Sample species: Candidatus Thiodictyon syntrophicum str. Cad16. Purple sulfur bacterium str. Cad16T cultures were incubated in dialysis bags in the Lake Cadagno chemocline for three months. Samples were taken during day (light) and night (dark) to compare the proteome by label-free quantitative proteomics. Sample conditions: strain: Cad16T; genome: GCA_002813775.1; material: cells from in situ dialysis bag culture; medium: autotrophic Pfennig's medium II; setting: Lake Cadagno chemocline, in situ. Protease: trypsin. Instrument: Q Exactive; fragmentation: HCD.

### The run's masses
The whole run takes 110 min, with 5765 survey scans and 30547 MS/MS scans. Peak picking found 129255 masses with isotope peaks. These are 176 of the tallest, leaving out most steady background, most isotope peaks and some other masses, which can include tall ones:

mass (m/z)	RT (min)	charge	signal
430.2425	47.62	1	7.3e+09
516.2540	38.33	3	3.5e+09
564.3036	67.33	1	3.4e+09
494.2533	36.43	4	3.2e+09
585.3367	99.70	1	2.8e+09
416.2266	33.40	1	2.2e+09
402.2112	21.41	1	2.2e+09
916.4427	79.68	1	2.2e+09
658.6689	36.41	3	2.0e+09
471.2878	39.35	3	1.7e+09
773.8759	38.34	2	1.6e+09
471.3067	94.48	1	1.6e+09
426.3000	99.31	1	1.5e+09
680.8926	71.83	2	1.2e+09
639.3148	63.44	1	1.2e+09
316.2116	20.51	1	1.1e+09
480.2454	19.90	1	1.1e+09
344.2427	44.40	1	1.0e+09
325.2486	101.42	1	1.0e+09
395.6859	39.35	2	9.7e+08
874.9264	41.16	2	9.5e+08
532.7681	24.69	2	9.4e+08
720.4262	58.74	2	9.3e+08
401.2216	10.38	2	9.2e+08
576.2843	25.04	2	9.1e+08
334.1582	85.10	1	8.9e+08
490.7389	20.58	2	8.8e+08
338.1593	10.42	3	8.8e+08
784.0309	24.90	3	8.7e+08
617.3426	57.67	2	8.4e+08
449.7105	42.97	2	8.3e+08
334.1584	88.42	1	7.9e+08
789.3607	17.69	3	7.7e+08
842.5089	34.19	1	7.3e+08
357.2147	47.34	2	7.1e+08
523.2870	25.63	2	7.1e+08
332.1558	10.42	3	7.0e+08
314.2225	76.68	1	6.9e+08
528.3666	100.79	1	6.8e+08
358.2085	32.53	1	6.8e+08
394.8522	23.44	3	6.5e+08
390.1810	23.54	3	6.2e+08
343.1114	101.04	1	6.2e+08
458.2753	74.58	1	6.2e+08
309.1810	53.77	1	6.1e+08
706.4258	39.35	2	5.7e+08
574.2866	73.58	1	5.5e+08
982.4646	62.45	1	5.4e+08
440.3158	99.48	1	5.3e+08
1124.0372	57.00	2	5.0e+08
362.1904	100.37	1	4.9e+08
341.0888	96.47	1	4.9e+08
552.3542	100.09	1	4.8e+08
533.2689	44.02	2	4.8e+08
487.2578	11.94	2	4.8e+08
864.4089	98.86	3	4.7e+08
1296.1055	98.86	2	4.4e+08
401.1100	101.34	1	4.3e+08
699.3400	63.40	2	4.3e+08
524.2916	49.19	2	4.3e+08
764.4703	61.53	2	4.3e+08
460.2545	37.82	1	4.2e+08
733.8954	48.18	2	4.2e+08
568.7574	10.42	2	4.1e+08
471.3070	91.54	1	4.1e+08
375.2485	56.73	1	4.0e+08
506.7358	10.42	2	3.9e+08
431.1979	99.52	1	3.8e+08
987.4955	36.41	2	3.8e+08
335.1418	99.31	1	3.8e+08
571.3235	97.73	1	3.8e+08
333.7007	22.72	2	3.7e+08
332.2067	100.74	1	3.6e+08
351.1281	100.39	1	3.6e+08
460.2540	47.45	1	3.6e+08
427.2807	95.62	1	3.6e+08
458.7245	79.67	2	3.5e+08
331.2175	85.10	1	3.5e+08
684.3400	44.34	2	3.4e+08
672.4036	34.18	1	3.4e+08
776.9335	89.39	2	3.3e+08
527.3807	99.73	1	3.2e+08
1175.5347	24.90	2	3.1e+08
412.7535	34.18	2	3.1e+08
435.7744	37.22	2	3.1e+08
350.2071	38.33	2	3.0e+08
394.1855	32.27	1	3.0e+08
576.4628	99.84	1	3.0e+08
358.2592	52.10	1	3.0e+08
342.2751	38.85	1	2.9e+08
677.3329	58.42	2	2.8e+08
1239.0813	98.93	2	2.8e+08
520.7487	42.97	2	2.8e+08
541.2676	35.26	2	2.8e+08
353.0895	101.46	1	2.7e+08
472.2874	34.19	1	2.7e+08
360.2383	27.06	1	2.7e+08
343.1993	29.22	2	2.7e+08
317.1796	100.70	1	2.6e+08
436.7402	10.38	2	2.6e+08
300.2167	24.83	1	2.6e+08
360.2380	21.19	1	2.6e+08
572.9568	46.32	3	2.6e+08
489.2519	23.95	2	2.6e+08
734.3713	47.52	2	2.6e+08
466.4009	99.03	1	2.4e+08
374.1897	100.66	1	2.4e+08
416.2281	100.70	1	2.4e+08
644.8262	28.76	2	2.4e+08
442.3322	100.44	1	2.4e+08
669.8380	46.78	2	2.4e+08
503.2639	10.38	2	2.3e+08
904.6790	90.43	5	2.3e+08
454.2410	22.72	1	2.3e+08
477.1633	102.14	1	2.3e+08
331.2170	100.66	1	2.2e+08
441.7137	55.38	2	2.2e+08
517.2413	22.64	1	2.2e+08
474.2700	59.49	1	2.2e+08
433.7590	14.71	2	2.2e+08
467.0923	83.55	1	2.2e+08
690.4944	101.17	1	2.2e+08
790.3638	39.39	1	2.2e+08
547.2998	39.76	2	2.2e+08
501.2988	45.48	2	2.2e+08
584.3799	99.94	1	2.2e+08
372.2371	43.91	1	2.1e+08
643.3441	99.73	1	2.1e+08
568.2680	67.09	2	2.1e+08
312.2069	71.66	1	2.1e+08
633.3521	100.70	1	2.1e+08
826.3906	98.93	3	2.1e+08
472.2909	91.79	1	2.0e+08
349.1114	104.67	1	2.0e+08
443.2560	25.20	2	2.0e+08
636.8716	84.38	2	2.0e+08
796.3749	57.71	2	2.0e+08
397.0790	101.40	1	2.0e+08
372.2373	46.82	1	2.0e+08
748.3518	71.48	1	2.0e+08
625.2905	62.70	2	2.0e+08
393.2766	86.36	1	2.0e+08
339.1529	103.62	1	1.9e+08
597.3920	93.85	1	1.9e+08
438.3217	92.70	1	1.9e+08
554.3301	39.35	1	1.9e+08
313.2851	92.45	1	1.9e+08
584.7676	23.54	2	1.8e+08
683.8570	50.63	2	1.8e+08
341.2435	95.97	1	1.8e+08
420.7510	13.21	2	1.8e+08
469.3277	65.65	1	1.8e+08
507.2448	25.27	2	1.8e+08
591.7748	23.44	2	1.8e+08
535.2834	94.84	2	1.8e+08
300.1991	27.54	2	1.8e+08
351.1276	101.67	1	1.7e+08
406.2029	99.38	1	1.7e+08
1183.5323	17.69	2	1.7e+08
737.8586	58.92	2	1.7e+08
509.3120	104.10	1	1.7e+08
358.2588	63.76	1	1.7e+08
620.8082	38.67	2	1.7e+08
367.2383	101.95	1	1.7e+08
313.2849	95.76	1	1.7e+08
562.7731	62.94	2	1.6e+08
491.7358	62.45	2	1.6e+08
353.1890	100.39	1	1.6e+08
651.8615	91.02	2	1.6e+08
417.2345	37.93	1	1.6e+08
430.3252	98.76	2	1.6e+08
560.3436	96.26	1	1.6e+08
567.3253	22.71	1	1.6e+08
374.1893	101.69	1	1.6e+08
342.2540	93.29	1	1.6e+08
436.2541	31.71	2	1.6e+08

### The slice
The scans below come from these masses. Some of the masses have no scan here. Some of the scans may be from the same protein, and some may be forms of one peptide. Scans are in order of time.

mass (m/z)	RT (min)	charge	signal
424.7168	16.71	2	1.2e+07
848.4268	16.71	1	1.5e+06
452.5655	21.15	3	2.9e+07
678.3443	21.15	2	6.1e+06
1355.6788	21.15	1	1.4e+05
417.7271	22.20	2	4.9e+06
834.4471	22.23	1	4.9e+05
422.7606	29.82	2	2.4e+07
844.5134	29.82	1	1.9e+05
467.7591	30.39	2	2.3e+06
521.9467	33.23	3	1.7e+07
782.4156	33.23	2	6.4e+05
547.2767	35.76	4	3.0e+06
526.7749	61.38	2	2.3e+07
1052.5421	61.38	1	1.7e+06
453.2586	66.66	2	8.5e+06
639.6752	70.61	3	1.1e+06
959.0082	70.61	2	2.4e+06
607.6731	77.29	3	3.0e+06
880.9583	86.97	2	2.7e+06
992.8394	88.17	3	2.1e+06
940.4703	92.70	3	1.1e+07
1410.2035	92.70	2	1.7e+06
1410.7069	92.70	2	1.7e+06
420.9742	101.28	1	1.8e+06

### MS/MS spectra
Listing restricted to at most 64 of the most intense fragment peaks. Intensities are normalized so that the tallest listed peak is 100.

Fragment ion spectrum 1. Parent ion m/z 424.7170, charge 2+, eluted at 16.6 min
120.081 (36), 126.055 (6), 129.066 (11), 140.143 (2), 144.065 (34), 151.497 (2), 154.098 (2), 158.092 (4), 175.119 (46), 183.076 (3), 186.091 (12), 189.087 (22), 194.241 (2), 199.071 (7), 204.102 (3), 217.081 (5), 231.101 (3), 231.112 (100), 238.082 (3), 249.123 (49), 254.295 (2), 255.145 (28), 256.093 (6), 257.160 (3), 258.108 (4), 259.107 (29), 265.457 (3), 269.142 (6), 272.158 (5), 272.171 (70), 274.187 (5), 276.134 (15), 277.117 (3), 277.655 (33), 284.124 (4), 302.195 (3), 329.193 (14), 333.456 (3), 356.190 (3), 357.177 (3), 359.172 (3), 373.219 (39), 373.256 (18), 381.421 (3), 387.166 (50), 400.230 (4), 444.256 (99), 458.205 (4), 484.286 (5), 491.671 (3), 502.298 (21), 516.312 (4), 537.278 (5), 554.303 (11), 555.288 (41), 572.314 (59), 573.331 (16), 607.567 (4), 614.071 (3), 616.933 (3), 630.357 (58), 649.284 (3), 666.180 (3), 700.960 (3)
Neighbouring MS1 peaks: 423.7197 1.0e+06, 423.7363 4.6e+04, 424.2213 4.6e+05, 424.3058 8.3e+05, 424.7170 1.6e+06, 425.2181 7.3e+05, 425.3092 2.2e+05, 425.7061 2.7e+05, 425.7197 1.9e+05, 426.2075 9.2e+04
Candidate: EFQATPR
Confidence in the match: 99%
Assignments: 444.256 is y4 | 272.171 is y2 | 572.314 is y5 | 387.166 is b3-H2O | 249.123 is a2 | 175.119 is y1 | 555.288 is y5-NH3 | 373.219 is y3 | 120.081 is Imm-F | 277.655 is y5-H2O^2+ | 259.107 is b2-H2O | 255.145 is y2-NH3 | 276.134 is FQ internal | 554.303 is y5-H2O | 458.205 is b4-H2O | 158.092 is y1-NH3 | 277.117 is b2 | 356.190 is y3-NH3

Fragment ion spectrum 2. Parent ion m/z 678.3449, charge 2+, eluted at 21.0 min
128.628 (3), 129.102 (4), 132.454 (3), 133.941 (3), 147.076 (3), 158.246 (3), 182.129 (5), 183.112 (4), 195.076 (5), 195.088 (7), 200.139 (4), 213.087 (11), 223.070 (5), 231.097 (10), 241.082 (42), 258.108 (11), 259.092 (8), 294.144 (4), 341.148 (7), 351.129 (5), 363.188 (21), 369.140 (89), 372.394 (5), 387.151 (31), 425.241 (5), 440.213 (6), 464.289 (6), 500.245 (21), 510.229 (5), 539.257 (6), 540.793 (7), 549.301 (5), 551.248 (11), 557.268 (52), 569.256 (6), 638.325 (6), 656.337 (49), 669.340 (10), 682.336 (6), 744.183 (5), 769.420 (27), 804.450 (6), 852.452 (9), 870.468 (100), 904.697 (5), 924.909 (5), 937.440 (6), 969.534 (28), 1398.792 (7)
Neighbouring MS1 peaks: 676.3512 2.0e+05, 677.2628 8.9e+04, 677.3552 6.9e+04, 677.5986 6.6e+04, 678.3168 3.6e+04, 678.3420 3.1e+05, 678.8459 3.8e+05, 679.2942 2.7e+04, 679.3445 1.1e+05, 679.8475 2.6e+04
Candidate: EEQVTIVGHTDK
Confidence in the match: 99%
Assignments: 870.468 is y8 | 369.140 is b3-H2O | 557.268 is y5 | 656.337 is y6 | 241.082 is b2-H2O | 387.151 is b3 | 969.534 is y9 | 769.420 is y7 | 500.245 is y4 | 363.188 is y3 | 258.108 is EQ internal | 231.097 is a2 | 669.340 is prec-H2O^2+ | 852.452 is y8-H2O | 259.092 is b2 | 540.793 is y10-NH3^2+ | 195.088 is GH internal | 682.336 is b6-H2O | 638.325 is y6-H2O | 569.256 is b5-H2O | 539.257 is y5-H2O | 549.301 is y10^2+ | 129.102 is y1-H2O

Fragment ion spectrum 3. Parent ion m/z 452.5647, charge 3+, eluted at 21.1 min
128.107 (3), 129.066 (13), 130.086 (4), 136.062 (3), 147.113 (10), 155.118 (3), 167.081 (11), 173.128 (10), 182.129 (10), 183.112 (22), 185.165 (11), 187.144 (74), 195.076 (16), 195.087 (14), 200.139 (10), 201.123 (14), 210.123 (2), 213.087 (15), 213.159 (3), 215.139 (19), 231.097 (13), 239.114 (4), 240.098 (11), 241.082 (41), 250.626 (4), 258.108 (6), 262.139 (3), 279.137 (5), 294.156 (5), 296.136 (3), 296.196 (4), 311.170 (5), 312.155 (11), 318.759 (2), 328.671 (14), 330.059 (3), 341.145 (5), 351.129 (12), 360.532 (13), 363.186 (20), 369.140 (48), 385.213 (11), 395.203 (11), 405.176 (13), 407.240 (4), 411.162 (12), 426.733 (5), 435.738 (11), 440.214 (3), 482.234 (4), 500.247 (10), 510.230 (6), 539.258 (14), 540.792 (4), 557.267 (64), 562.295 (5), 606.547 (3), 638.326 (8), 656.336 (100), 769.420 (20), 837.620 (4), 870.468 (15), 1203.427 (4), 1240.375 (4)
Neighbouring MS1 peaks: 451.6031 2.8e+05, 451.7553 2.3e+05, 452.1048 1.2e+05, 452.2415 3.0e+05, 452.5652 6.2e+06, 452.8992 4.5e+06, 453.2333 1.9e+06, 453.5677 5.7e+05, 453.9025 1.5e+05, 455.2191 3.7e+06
The same neutral mass as scan 2, in a different charge state and at about the same time. Shared peaks include scan 2's y3, y4, y5, y6, y7 and y8.
Candidate: EEQVTIVGHTDK
Confidence in the match: 98%
Assignments: 656.336 is y6 | 187.144 is TI-CO internal | 557.267 is y5 | 369.140 is b3-H2O | 241.082 is b2-H2O | 183.112 is VT-H2O internal | 363.186 is y3 | 769.420 is y7 | 215.139 is TI internal | 870.468 is y8 | 195.087 is GH internal | 201.123 is VT internal | 328.671 is y6^2+ | 539.258 is y5-H2O | 231.097 is a2 | 411.162 is GHTD internal | 240.098 is EQ-H2O internal | 185.165 is IV-CO internal | 385.213 is y7^2+ | 435.738 is y8^2+ | 395.203 is VGHT internal | 173.128 is VT-CO internal | 147.113 is y1 | 500.247 is y4 | 638.326 is y6-H2O | 258.108 is EQ internal | 279.137 is y5^2+ | 426.733 is y8-H2O^2+ | 294.156 is VGH internal | 250.626 is y4^2+ | 407.240 is IVGH internal | 540.792 is y10-NH3^2+ | 482.234 is y4-H2O | 130.086 is y1-NH3 | 239.114 is HT internal | 296.136 is GHT internal | 262.139 is y2 | 213.159 is IV internal

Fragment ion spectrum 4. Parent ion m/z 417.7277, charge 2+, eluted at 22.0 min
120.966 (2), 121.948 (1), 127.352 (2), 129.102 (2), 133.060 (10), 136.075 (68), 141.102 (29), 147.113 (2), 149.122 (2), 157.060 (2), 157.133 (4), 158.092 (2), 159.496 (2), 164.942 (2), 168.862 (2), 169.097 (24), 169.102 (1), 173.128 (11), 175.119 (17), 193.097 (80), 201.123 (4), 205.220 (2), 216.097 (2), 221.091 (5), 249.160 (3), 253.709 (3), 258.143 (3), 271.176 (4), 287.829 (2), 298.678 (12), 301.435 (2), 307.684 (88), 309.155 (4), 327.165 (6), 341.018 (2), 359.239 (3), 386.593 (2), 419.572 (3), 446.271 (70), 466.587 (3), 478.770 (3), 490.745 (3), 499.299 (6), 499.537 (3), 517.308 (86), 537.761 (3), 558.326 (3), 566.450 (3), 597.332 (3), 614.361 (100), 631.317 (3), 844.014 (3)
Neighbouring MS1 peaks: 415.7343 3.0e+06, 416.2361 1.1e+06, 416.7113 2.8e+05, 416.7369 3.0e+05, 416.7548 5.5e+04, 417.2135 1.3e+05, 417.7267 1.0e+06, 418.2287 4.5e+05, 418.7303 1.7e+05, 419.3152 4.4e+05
Candidate: GYPASAIR
Confidence in the match: 99%
Assignments: 614.361 is y6 | 307.684 is y6^2+ | 517.308 is y5 | 193.097 is a2 | 446.271 is y4 | 136.075 is Imm-Y | 141.102 is PA-CO internal | 169.097 is PA internal | 175.119 is y1 | 298.678 is y6-H2O^2+ | 499.299 is y5-H2O | 327.165 is PASA internal | 221.091 is b2 | 271.176 is y2-NH3 | 597.332 is y6-NH3 | 359.239 is y3 | 158.092 is y1-NH3

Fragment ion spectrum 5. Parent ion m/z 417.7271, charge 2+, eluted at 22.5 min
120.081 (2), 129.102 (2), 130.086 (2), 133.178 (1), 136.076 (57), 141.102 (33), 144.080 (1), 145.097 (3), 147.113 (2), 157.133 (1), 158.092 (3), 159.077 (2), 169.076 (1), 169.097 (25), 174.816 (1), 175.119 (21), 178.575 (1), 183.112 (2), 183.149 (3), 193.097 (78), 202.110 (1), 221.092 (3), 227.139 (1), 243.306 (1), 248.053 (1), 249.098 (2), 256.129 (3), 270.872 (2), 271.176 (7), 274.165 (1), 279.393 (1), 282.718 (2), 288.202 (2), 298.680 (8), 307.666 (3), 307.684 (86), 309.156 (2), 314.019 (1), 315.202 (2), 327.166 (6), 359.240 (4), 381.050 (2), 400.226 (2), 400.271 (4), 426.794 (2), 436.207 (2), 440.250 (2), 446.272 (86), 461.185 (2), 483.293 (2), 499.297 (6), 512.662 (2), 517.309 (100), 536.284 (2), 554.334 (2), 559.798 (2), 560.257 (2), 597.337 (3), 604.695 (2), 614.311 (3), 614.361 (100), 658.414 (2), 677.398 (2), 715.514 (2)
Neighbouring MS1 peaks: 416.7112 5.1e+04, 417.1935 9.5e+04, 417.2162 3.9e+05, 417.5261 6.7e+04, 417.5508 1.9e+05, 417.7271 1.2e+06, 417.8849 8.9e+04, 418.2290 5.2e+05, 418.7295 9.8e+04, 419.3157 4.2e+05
The same precursor as scan 4. Shared peaks include that scan's b2, y1, y3, y4, y5, y6 and y6^2+.
Candidate: GYPASAIR
Confidence in the match: 99%
Assignments: 614.361 is y6 | 517.309 is y5 | 446.272 is y4 | 307.684 is y6^2+ | 193.097 is a2 | 136.076 is Imm-Y | 141.102 is PA-CO internal | 169.097 is PA internal | 175.119 is y1 | 298.680 is y6-H2O^2+ | 271.176 is y2-NH3 | 327.166 is PASA internal | 499.297 is y5-H2O | 359.240 is y3 | 256.129 is PAS internal | 221.092 is b2 | 158.092 is y1-NH3 | 597.337 is y6-NH3 | 288.202 is y2 | 440.250 is PASAI internal | 159.077 is AS internal

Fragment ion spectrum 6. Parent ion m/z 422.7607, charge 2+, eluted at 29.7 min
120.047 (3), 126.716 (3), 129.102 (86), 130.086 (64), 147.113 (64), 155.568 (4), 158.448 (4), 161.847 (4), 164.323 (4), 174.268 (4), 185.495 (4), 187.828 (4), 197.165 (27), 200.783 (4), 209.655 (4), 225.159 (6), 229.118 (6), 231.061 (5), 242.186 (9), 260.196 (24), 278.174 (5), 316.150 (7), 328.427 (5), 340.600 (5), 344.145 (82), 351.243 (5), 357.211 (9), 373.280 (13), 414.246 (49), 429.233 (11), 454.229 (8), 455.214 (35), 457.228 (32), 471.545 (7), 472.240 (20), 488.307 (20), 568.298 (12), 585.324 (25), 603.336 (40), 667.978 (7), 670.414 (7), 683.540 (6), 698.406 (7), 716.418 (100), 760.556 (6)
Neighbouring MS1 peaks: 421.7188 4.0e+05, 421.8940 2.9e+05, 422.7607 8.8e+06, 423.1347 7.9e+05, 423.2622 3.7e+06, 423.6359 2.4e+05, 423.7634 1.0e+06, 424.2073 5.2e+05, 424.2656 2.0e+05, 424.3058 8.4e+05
Candidate: KLDDLIK
Confidence in the match: 99%
Assignments: 716.418 is y6 | 129.102 is y1-H2O | 344.145 is LDD internal | 147.113 is y1 | 130.086 is y1-NH3 | 414.246 is prec-NH3^2+ | 603.336 is y5 | 455.214 is b4-NH3 | 457.228 is LDDL internal | 585.324 is b5 | 260.196 is y2 | 472.240 is b4 | 488.307 is y4 | 373.280 is y3 | 568.298 is b5-NH3 | 357.211 is b3 | 242.186 is b2 | 454.229 is b4-H2O | 670.414 is a6 | 698.406 is b6 | 229.118 is LD internal | 225.159 is b2-NH3 | 231.061 is DD internal

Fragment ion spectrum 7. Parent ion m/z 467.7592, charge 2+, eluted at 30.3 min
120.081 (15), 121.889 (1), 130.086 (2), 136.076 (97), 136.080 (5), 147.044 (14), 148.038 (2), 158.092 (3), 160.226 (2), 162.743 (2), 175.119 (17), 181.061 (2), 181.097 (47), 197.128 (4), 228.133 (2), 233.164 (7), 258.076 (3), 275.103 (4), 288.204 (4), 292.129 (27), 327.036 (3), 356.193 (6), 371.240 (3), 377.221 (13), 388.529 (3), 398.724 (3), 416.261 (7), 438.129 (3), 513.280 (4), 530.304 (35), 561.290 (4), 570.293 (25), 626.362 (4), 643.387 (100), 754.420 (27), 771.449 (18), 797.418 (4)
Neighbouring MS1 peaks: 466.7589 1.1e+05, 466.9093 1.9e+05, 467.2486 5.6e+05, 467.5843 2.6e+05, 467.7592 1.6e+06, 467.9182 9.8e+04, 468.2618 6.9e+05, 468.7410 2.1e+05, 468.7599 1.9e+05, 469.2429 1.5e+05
Candidate: YQLNQIR
Confidence in the match: 99%
Assignments: 643.387 is y5 | 136.076 is Imm-Y | 530.304 is y4 | 292.129 is b2 | 754.420 is y6-NH3 | 771.449 is y6 | 175.119 is y1 | 377.221 is a3 | 416.261 is y3 | 356.193 is QLN internal | 288.204 is y2 | 626.362 is y5-NH3 | 275.103 is b2-NH3 | 513.280 is y4-NH3 | 158.092 is y1-NH3 | 228.133 is LN internal

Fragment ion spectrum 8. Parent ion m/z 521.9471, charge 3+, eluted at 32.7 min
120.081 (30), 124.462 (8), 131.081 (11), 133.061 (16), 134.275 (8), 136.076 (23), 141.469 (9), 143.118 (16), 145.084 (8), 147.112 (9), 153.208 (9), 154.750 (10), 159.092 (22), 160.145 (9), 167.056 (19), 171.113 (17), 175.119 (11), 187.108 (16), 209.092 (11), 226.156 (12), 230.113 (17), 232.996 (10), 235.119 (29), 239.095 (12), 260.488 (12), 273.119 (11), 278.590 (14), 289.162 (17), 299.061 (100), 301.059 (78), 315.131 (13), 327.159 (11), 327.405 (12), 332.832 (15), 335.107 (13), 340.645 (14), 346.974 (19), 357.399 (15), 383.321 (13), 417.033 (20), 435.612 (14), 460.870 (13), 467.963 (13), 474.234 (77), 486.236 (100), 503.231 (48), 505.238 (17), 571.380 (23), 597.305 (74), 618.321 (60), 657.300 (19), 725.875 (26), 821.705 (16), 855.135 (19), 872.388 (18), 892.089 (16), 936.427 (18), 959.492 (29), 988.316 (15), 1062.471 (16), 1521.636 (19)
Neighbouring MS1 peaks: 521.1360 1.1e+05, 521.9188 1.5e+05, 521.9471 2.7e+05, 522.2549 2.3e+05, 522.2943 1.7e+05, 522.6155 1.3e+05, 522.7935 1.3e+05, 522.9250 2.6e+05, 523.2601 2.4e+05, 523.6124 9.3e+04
Candidate: LGSLPHNQVLSENR
Confidence in the match: 99%
Assignments: 597.305 is y10^2+ | 618.321 is y5 | 959.492 is y8 | 725.875 is y13^2+ | 505.238 is y4 | 171.113 is b2 | 289.162 is y2 | 143.118 is a2 | 175.119 is y1 | 145.084 is y2^2+

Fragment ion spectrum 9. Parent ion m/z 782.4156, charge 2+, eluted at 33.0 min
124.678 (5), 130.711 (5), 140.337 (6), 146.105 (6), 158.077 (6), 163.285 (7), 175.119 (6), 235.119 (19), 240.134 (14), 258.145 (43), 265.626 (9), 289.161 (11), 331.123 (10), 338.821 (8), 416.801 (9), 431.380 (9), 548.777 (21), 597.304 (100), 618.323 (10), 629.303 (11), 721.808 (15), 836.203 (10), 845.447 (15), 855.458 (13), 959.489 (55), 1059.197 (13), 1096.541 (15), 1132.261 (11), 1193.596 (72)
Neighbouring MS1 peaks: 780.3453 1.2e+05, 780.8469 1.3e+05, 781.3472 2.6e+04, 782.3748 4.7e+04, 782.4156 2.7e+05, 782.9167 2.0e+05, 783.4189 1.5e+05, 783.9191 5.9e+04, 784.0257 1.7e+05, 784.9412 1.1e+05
Same neutral mass as scan 8, at another charge and at about the same time. The peaks in common include that scan's y1, y2, y5, y8 and y10^2+.
Candidate: LGSLPHNQVLSENR
Confidence in the match: 99%
Assignments: 597.304 is y10^2+ | 1193.596 is y10 | 959.489 is y8 | 258.145 is b3 | 548.777 is y9^2+ | 235.119 is PH internal | 1096.541 is y9 | 845.447 is y7 | 240.134 is b3-H2O | 289.161 is y2 | 331.123 is SEN internal | 618.323 is y5 | 175.119 is y1

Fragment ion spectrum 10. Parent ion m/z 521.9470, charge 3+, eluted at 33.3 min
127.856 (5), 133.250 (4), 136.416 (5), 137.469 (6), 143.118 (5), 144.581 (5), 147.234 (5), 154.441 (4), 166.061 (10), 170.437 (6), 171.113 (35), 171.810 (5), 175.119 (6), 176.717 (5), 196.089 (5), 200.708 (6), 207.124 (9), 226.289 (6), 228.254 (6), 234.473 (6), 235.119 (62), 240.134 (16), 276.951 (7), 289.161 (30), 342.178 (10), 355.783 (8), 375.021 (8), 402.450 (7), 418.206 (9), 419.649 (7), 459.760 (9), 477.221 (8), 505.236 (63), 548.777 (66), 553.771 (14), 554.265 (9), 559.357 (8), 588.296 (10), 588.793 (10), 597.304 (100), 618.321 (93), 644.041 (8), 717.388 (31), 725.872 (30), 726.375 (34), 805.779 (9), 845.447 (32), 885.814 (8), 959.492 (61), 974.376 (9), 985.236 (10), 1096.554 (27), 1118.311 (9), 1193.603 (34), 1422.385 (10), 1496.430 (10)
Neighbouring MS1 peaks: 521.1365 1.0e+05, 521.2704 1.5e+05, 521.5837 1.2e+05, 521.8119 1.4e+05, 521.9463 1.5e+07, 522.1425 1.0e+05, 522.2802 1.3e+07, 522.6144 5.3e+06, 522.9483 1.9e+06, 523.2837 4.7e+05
Same precursor as scan 8. Recurring here: scan 8's b2, y1, y2, y4, y5, y8, y10^2+ and y13^2+.
Candidate: LGSLPHNQVLSENR
Confidence in the match: 99%
Assignments: 597.304 is y10^2+ | 618.321 is y5 | 548.777 is y9^2+ | 505.236 is y4 | 235.119 is PH internal | 959.492 is y8 | 171.113 is b2 | 1193.603 is y10 | 726.375 is y13^2+ iso1 | 845.447 is y7 | 717.388 is y6 | 725.872 is y13^2+ | 289.161 is y2 | 1096.554 is y9 | 240.134 is b3-H2O | 588.793 is y10-NH3^2+ | 588.296 is y10-H2O^2+ | 342.178 is NQV internal | 418.206 is y3 | 207.124 is PH-CO internal | 477.221 is PHNQ internal | 175.119 is y1 | 143.118 is a2

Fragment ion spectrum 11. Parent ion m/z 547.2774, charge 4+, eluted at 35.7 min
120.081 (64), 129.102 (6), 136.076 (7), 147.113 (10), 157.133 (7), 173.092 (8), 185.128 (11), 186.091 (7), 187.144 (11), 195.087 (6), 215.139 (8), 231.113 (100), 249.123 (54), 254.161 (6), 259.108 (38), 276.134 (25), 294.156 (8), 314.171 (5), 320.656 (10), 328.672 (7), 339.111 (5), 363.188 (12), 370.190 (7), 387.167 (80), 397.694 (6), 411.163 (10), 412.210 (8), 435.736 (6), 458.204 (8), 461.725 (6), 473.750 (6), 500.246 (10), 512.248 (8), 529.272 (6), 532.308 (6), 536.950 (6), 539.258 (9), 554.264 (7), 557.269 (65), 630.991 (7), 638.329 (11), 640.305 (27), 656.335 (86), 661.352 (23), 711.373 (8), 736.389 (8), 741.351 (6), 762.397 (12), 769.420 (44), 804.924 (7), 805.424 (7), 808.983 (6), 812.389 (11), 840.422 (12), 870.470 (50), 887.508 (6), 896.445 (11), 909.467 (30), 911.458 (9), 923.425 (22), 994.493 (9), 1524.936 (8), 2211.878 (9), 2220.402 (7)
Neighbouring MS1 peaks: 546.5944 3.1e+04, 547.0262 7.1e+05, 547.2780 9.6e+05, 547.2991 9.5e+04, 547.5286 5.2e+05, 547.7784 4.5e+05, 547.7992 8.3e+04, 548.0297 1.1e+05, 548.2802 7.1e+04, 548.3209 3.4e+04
Candidate: EFQATPREEQVTIVGHTDK via the M+1 peak
Confidence in the match: 90%
Assignments: 656.335 is y6 | 387.167 is b3-H2O | 557.269 is y5 | 120.081 is Imm-F | 249.123 is a2 | 870.470 is y8 | 769.420 is y7 | 259.108 is b2-H2O | 640.305 is PREEQ internal | 276.134 is FQ internal | 363.188 is y3 | 187.144 is TI-CO internal | 638.329 is y6-H2O | 500.246 is y4 | 411.163 is GHTD internal | 147.113 is y1 | 539.258 is y5-H2O | 173.092 is y3-H2O^2+ | 512.248 is PREE internal | 215.139 is TI internal | 294.156 is VGH internal | 458.204 is b4-H2O | 805.424 is y14^2+ iso1 | 328.672 is y6^2+ | 804.924 is y14^2+ | 129.102 is y1-H2O | 254.161 is PR internal | 195.087 is GH internal | 536.950 is y14^3+ | 435.736 is y8^2+

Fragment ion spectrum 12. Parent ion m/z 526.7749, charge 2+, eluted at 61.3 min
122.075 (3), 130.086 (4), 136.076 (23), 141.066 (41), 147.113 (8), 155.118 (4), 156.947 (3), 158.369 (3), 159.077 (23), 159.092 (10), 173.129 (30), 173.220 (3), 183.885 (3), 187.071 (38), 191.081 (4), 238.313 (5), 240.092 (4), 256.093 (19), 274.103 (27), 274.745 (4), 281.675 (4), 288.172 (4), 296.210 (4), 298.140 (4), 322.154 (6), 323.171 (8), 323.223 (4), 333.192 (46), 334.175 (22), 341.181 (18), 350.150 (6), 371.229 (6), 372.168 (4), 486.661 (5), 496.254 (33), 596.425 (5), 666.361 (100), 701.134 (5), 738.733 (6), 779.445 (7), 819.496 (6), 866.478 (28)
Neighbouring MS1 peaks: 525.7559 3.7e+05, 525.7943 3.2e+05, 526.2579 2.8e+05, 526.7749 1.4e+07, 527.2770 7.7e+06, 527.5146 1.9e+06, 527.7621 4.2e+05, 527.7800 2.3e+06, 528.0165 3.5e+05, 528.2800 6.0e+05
Candidate: ADSIGLYWK
Confidence in the match: 99%
Assignments: 666.361 is y5 | 333.192 is y2 | 187.071 is b2 | 496.254 is y3 | 866.478 is y7 | 274.103 is b3 | 159.077 is a2 | 136.076 is Imm-Y | 334.175 is GLY internal | 256.093 is b3-H2O | 159.092 is Imm-W | 147.113 is y1 | 779.445 is y6 | 371.229 is SIGL internal | 322.154 is YW-CO internal | 350.150 is YW internal | 130.086 is y1-NH3

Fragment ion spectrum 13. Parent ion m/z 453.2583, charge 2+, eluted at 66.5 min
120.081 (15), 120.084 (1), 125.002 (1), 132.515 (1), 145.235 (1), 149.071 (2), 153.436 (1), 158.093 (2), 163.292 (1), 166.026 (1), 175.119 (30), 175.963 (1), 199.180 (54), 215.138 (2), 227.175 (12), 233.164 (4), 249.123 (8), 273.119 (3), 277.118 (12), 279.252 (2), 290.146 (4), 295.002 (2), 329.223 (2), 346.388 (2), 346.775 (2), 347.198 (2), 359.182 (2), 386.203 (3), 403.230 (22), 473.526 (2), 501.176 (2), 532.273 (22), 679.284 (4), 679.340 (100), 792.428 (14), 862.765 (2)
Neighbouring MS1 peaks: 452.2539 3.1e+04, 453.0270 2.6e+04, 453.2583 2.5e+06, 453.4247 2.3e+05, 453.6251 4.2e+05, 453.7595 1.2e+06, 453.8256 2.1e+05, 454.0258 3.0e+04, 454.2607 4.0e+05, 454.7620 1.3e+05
Candidate: LLFELDR
Confidence in the match: 99%
Assignments: 679.340 is y5 | 199.180 is a2 | 175.119 is y1 | 532.273 is y4 | 403.230 is y3 | 120.081 is Imm-F | 792.428 is y6 | 227.175 is b2 | 277.118 is FE internal | 249.123 is FE-CO internal | 290.146 is y2 | 273.119 is y2-NH3 | 386.203 is y3-NH3 | 158.093 is y1-NH3

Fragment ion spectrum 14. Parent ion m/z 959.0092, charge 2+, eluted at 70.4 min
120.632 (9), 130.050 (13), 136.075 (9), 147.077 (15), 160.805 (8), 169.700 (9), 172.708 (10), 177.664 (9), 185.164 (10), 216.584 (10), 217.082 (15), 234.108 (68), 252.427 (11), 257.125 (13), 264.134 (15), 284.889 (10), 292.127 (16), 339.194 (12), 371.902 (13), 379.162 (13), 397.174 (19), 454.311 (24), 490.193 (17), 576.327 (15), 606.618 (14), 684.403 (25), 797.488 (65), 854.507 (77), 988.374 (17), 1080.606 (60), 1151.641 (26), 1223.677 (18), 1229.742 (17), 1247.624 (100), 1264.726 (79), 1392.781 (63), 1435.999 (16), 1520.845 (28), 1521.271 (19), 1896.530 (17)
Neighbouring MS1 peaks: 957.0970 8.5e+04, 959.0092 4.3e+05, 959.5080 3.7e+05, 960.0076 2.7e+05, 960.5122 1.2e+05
Candidate: RVVVTELGPEALQQYSQ
Confidence in the match: 99%
Assignments: 1264.726 is b12 | 854.507 is b8 | 234.108 is y2 | 797.488 is b7 | 1392.781 is b13 | 1080.606 is b10 | 1520.845 is b14 | 1151.641 is b11 | 684.403 is b6 | 454.311 is b4 | 397.174 is y3 | 292.127 is QY internal | 217.082 is y2-NH3 | 147.077 is y1 | 576.327 is b11^2+ | 264.134 is QY-CO internal | 130.050 is y1-NH3 | 257.125 is QQ internal | 379.162 is y3-H2O | 136.075 is Imm-Y

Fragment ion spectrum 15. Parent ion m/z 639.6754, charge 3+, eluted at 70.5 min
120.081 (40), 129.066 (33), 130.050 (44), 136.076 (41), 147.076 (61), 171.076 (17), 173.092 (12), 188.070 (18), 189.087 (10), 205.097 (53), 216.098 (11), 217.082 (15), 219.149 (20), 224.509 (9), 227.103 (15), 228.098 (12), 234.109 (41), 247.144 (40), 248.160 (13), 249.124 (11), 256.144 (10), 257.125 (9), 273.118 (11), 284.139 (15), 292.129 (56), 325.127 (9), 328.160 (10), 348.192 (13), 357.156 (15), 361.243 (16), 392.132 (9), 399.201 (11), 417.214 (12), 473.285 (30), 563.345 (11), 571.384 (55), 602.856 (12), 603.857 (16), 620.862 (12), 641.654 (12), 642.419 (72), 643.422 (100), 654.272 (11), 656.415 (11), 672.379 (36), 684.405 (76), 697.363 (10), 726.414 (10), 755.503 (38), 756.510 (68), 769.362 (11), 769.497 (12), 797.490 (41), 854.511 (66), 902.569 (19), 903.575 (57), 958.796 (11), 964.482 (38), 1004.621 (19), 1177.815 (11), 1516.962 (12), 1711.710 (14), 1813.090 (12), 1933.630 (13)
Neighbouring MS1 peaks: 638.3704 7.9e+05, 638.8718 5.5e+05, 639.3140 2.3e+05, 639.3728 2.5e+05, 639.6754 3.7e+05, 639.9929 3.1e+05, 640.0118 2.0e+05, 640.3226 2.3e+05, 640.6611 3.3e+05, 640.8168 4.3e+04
Same neutral mass as scan 14, at another charge and at about the same time. The peaks in common include scan 14's b6, b7, b8, y1 and y2.
Candidate: RVVVTELGPEALQQYSQ
Confidence in the match: 90%
Assignments: 684.405 is b6 | 854.511 is b8 | 147.076 is y1 | 130.050 is y1-NH3 | 797.490 is b7 | 234.109 is y2 | 136.076 is Imm-Y | 120.081 is b2-NH3^2+ | 219.149 is b4-NH3^2+ | 217.082 is y2-NH3 | 769.497 is a7 | 216.098 is y2-H2O
Probable co-eluting peptide: GAGSTFIAPLLTK (2+), giving 129.066 is b2 | 248.160 is y2 | 273.118 is b4 | 361.243 is y3 | 571.384 is y5 | 642.419 is y6 | 755.503 is y7 | 902.569 is y8

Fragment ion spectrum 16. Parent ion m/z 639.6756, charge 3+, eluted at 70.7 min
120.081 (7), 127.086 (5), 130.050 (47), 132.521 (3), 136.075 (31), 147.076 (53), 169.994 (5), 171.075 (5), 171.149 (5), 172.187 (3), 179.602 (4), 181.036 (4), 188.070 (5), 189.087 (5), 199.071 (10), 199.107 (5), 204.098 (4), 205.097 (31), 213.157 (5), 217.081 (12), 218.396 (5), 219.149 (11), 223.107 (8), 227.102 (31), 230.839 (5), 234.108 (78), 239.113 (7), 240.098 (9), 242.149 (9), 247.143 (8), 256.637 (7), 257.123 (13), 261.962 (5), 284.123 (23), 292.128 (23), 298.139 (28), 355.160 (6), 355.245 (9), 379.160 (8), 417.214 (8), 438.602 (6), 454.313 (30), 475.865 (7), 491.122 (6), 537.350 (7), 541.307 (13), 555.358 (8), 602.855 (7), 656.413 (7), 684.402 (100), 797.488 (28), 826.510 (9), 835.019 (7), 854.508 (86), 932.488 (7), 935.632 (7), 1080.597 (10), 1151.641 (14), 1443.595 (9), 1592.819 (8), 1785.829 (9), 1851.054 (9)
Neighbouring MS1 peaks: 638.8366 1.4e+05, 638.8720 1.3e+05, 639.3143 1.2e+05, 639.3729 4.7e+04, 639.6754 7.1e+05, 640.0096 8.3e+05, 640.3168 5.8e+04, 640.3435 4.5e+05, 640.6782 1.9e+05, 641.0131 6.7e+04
Same precursor as scan 15 and at about the same time. The peaks in common include that scan's b6, b7, b8, y1 and y2.
Candidate: RVVVTELGPEALQQYSQ
Confidence in the match: 99%
Assignments: 684.402 is b6 | 854.508 is b8 | 234.108 is y2 | 147.076 is y1 | 130.050 is y1-NH3 | 136.075 is Imm-Y | 227.102 is PE internal | 454.313 is b4 | 298.139 is PEA internal | 797.488 is b7 | 292.128 is QY internal | 284.123 is GPE internal | 1151.641 is b11 | 257.123 is QQ internal | 217.081 is y2-NH3 | 219.149 is b4-NH3^2+ | 1080.597 is b10 | 355.245 is b3 | 242.149 is LQ internal | 826.510 is a8 | 555.358 is b5 | 379.160 is y3-H2O | 656.413 is a6 | 537.350 is b5-H2O | 120.081 is b2-NH3^2+ | 355.160 is GPEA internal | 199.107 is PE-CO internal

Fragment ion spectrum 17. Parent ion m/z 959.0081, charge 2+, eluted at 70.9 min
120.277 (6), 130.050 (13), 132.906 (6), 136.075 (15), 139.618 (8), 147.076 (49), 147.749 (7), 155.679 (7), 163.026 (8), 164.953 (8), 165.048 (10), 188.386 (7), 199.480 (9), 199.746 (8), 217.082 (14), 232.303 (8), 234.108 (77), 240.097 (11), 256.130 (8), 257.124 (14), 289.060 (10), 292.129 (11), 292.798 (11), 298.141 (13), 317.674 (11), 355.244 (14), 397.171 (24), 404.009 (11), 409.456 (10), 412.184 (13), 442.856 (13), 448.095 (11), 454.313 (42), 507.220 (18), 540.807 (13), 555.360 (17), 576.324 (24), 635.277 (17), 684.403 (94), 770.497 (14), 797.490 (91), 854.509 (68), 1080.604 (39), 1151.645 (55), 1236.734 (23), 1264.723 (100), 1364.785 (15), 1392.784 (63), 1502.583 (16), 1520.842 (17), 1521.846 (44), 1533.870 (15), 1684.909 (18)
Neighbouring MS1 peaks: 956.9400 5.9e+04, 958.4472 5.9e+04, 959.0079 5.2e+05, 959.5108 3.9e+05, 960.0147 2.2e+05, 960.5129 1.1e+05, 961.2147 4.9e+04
The same precursor as scan 14. Shared peaks include that scan's b11, b11^2+, b12, b13, b14, y1, y2 and y3.
Candidate: RVVVTELGPEALQQYSQ
Confidence in the match: 99%
Assignments: 1264.723 is b12 | 684.403 is b6 | 797.490 is b7 | 234.108 is y2 | 854.509 is b8 | 1392.784 is b13 | 1151.645 is b11 | 147.076 is y1 | 454.313 is b4 | 1080.604 is b10 | 576.324 is b11^2+ | 397.171 is y3 | 1236.734 is a12 | 507.220 is y4-H2O | 555.360 is b5 | 1520.842 is b14 | 635.277 is y5-H2O | 136.075 is Imm-Y | 1364.785 is a13 | 217.082 is y2-NH3 | 355.244 is b3 | 257.124 is QQ internal | 130.050 is y1-NH3 | 298.141 is PEA internal | 540.807 is b10^2+ | 292.129 is QY internal

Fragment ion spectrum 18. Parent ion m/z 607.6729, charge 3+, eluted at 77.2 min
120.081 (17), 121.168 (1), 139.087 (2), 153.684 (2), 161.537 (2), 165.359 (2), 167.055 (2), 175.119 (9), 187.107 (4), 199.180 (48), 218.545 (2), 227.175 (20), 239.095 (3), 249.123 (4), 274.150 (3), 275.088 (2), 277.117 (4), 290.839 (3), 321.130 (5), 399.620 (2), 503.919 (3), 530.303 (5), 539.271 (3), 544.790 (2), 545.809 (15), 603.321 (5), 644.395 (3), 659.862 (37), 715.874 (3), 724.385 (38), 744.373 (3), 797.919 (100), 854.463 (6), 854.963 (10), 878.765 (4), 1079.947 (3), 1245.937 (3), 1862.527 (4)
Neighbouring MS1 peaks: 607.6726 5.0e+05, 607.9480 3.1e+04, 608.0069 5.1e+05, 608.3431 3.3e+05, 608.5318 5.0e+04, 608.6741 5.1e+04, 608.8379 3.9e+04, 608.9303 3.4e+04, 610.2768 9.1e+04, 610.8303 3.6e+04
Candidate: LLFELDRYQLNQIR
Confidence in the match: 99%
Assignments: 797.919 is y12^2+ | 199.180 is a2 | 724.385 is y11^2+ | 659.862 is y10^2+ | 227.175 is b2 | 120.081 is Imm-F | 545.809 is y8^2+ | 854.963 is y13^2+ iso1 | 175.119 is y1 | 854.463 is y13^2+ | 603.321 is y9^2+ | 530.303 is y4 | 249.123 is FE-CO internal | 277.117 is FE internal | 715.874 is y11-NH3^2+

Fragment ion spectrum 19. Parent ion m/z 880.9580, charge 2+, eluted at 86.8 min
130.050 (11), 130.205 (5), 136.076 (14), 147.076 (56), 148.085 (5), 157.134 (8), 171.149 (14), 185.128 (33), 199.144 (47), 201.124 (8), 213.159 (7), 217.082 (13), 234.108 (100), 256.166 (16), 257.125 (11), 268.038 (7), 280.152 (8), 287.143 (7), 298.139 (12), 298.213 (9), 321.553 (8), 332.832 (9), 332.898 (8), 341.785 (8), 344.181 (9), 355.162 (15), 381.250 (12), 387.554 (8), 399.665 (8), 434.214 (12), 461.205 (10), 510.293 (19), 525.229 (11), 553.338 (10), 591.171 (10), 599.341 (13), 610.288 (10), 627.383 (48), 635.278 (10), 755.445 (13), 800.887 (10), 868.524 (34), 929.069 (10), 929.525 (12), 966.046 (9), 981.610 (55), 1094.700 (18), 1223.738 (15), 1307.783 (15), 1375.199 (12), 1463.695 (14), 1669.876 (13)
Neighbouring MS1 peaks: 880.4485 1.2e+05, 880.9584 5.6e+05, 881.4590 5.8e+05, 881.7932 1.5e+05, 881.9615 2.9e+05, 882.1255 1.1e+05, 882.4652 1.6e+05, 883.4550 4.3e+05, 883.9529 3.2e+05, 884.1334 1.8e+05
Against scan 17, this peptide measures about 156.10 Da lighter. Shared peaks include scan 17's y1 and y2. Moved by the same mass: scan 17's b3 to 199.144 (b2 here), b4 to 298.213 (b3 here).
Candidate: VVVTELGPEALQQYSQ
Confidence in the match: 85%
Could also be: none of these (prob. 15%)
Assignments: 234.108 is y2 | 147.076 is y1 | 199.144 is b2 | 510.293 is b5-H2O | 355.162 is GPEA internal | 1463.695 is y13 | 171.149 is a2 | 136.076 is Imm-Y | 217.082 is y2-NH3 | 298.139 is PEA internal | 381.250 is b4-H2O | 130.050 is y1-NH3 | 525.229 is y4 | 635.278 is y5-H2O | 344.181 is TEL internal | 298.213 is b3

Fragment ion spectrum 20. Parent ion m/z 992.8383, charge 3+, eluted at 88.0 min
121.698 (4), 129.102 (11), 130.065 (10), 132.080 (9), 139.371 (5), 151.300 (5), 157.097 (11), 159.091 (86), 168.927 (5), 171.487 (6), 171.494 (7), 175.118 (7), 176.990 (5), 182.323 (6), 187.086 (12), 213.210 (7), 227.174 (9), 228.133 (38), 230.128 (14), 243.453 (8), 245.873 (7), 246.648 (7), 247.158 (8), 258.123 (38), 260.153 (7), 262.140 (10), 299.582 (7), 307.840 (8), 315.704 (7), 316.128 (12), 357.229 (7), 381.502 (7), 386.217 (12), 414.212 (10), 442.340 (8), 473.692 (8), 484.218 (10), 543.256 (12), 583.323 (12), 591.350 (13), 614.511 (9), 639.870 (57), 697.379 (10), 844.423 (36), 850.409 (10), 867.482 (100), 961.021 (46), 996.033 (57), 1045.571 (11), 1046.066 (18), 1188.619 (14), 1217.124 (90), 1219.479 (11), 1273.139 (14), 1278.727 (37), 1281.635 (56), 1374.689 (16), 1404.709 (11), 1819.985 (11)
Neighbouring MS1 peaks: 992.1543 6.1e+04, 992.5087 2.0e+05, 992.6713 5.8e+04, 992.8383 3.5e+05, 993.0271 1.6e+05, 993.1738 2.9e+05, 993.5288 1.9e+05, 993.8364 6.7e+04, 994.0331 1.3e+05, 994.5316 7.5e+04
Candidate: GVAWEGGNDVAADGAVIDLGPLENNPLRR via the M+1 peak
Confidence in the match: 90%
Assignments: 867.482 is y16^2+ | 1217.124 is y24^2+ | 159.091 is Imm-W | 639.870 is y11^2+ | 996.033 is y19^2+ | 1281.635 is y25^2+ | 258.123 is AW internal | 228.133 is b3 | 1278.727 is y11 | 1046.066 is y20^2+ iso1 | 1374.689 is y26^2+ | 1273.139 is y25-NH3^2+ | 1188.619 is y23^2+ | 230.128 is AW-CO internal | 583.323 is y10^2+ | 316.128 is WE internal | 386.217 is a4 | 543.256 is b5 | 129.102 is a2 | 157.097 is b2 | 1045.571 is y20^2+ | 697.379 is y12^2+ | 414.212 is b4 | 175.118 is y1

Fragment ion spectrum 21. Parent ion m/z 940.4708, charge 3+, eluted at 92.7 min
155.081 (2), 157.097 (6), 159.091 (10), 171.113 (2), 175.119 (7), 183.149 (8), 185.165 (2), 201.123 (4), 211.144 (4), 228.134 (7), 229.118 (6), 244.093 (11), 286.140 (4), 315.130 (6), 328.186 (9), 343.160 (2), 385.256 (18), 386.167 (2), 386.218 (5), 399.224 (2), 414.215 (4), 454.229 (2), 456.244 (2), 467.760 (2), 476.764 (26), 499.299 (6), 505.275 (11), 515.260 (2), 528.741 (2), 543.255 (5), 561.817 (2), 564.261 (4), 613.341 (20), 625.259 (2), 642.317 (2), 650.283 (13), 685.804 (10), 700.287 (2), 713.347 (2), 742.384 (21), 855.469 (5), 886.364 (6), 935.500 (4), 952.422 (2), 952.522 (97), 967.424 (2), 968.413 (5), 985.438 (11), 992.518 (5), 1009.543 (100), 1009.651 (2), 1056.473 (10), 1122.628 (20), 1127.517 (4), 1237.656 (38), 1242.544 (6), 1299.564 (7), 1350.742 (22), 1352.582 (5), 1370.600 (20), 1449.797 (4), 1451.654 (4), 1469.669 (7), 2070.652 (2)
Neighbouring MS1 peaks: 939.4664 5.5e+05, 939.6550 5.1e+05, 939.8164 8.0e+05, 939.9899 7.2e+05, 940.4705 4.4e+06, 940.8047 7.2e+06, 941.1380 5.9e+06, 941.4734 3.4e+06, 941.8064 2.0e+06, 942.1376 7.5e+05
Candidate: GVAWEGGNDVAADGAVIDLGPLENNPLR
Confidence in the match: 99%
Assignments: 1009.543 is y9 | 952.522 is y8 | 1237.656 is y11 | 476.764 is y8^2+ | 1350.742 is y12 | 742.384 is y6 | 1370.600 is b15 | 1122.628 is y10 | 613.341 is y5 | 385.256 is y3 | 505.275 is y9^2+ | 244.093 is EN internal | 985.438 is b10 | 1056.473 is b11 | 159.091 is Imm-W | 328.186 is VID internal | 183.149 is PL-CO internal | 228.134 is b3 | 1299.564 is b14 | 1469.669 is b16 | 175.119 is y1 | 229.118 is ID internal | 886.364 is b9 | 499.299 is y4 | 157.097 is b2 | 1242.544 is b13 | 315.130 is AADG internal | 968.413 is b10-NH3 | 543.255 is b5 | 855.469 is y7 | 1352.582 is b15-H2O | 992.518 is y9-NH3 | 386.218 is a4 | 201.123 is ID-CO internal | 935.500 is y8-NH3 | 414.215 is b4 | 1449.797 is y13 | 211.144 is PL internal | 1127.517 is b12 | 286.140 is DVA internal | 1451.654 is b16-H2O | 967.424 is b10-H2O | 561.817 is y10^2+ | 386.167 is GNDV internal | 515.260 is a5 | 343.160 is DGAV internal | 155.081 is GP internal | 467.760 is y8-H2O^2+ | 454.229 is PLEN internal | 399.224 is AVID internal | 171.113 is VA internal

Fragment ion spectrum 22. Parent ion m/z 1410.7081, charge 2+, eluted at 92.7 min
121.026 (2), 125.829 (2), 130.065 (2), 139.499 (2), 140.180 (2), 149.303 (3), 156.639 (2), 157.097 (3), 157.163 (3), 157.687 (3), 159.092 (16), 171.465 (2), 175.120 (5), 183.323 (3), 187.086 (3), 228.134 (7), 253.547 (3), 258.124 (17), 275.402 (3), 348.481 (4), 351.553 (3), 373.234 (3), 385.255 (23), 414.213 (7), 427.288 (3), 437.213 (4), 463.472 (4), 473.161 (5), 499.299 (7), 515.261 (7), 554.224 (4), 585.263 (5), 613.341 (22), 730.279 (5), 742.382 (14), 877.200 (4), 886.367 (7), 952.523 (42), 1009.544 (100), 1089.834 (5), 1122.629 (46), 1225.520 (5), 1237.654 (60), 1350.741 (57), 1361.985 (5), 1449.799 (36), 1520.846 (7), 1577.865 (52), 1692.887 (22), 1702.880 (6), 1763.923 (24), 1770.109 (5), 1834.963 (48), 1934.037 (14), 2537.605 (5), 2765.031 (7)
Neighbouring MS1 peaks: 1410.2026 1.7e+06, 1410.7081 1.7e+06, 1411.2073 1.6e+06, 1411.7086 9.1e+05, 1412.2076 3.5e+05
Candidate: GVAWEGGNDVAADGAVIDLGPLENNPLR via the M+1 peak
Confidence in the match: 99%
Assignments: 1009.544 is y9 | 1237.654 is y11 | 1350.741 is y12 | 1577.865 is y15 | 1834.963 is y18 | 1122.629 is y10 | 952.523 is y8 | 1449.799 is y13 | 1763.923 is y17 | 385.255 is y3 | 1692.887 is y16 | 613.341 is y5 | 258.124 is AW internal | 159.092 is Imm-W | 1934.037 is y19 | 742.382 is y6 | 1520.846 is y14 | 228.134 is b3 | 414.213 is b4 | 499.299 is y4 | 886.367 is b9 | 1225.520 is b13-NH3 | 175.120 is y1 | 157.097 is b2

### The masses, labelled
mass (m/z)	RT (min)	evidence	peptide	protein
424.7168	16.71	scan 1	EFQATPR	OmpA-like domain-containing protein (A0A2K8U6X6)
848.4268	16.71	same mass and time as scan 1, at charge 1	EFQATPR	OmpA-like domain-containing protein (A0A2K8U6X6)
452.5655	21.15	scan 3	EEQVTIVGHTDK	OmpA-like domain-containing protein (A0A2K8U6X6)
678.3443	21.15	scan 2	EEQVTIVGHTDK	OmpA-like domain-containing protein (A0A2K8U6X6)
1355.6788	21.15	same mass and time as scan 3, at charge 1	EEQVTIVGHTDK	OmpA-like domain-containing protein (A0A2K8U6X6)
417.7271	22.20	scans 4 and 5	GYPASAIR	OmpA-like domain-containing protein (A0A2K8U6X6)
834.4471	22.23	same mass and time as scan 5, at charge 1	GYPASAIR	OmpA-like domain-containing protein (A0A2K8U6X6)
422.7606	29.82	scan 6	KLDDLIK	OmpA-like domain-containing protein (A0A2K8U6X6)
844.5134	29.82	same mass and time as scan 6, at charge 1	KLDDLIK	OmpA-like domain-containing protein (A0A2K8U6X6)
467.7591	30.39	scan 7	YQLNQIR	OmpA-like domain-containing protein (A0A2K8U6X6)
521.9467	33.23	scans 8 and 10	LGSLPHNQVLSENR	OmpA-like domain-containing protein (A0A2K8U6X6)
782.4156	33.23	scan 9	LGSLPHNQVLSENR	OmpA-like domain-containing protein (A0A2K8U6X6)
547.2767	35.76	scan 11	EFQATPREEQVTIVGHTDK via the M+1 peak	OmpA-like domain-containing protein (A0A2K8U6X6)
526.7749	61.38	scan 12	ADSIGLYWK	OmpA-like domain-containing protein (A0A2K8U6X6)
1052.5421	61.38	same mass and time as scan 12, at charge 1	ADSIGLYWK	OmpA-like domain-containing protein (A0A2K8U6X6)
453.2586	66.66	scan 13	LLFELDR	OmpA-like domain-containing protein (A0A2K8U6X6)
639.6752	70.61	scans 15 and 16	RVVVTELGPEALQQYSQ	OmpA-like domain-containing protein (A0A2K8U6X6)
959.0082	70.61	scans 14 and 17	RVVVTELGPEALQQYSQ	OmpA-like domain-containing protein (A0A2K8U6X6)
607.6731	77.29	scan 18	LLFELDRYQLNQIR	OmpA-like domain-containing protein (A0A2K8U6X6)
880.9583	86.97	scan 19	VVVTELGPEALQQYSQ	OmpA-like domain-containing protein (A0A2K8U6X6)
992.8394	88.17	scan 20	GVAWEGGNDVAADGAVIDLGPLENNPLRR via the M+1 peak	OmpA-like domain-containing protein (A0A2K8U6X6)
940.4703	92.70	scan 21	GVAWEGGNDVAADGAVIDLGPLENNPLR	OmpA-like domain-containing protein (A0A2K8U6X6)
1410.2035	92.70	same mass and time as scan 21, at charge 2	GVAWEGGNDVAADGAVIDLGPLENNPLR	OmpA-like domain-containing protein (A0A2K8U6X6)
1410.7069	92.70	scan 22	GVAWEGGNDVAADGAVIDLGPLENNPLR via the M+1 peak	OmpA-like domain-containing protein (A0A2K8U6X6)
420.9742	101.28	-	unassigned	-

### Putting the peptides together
- Scans 1, 2, 3, 4, 5, 6, 7, 8, 9, 10, 11, 12, 13, 14, 15, 16, 17, 18, 19, 20, 21 and 22: 14 peptides of OmpA-like domain-containing protein (THSYN_10440, A0A2K8U6X6, Candidatus Thiodictyon). These scans cover residues 32-40, 81-94, 101-140, 152-159 and 163-208 of its 208 residues.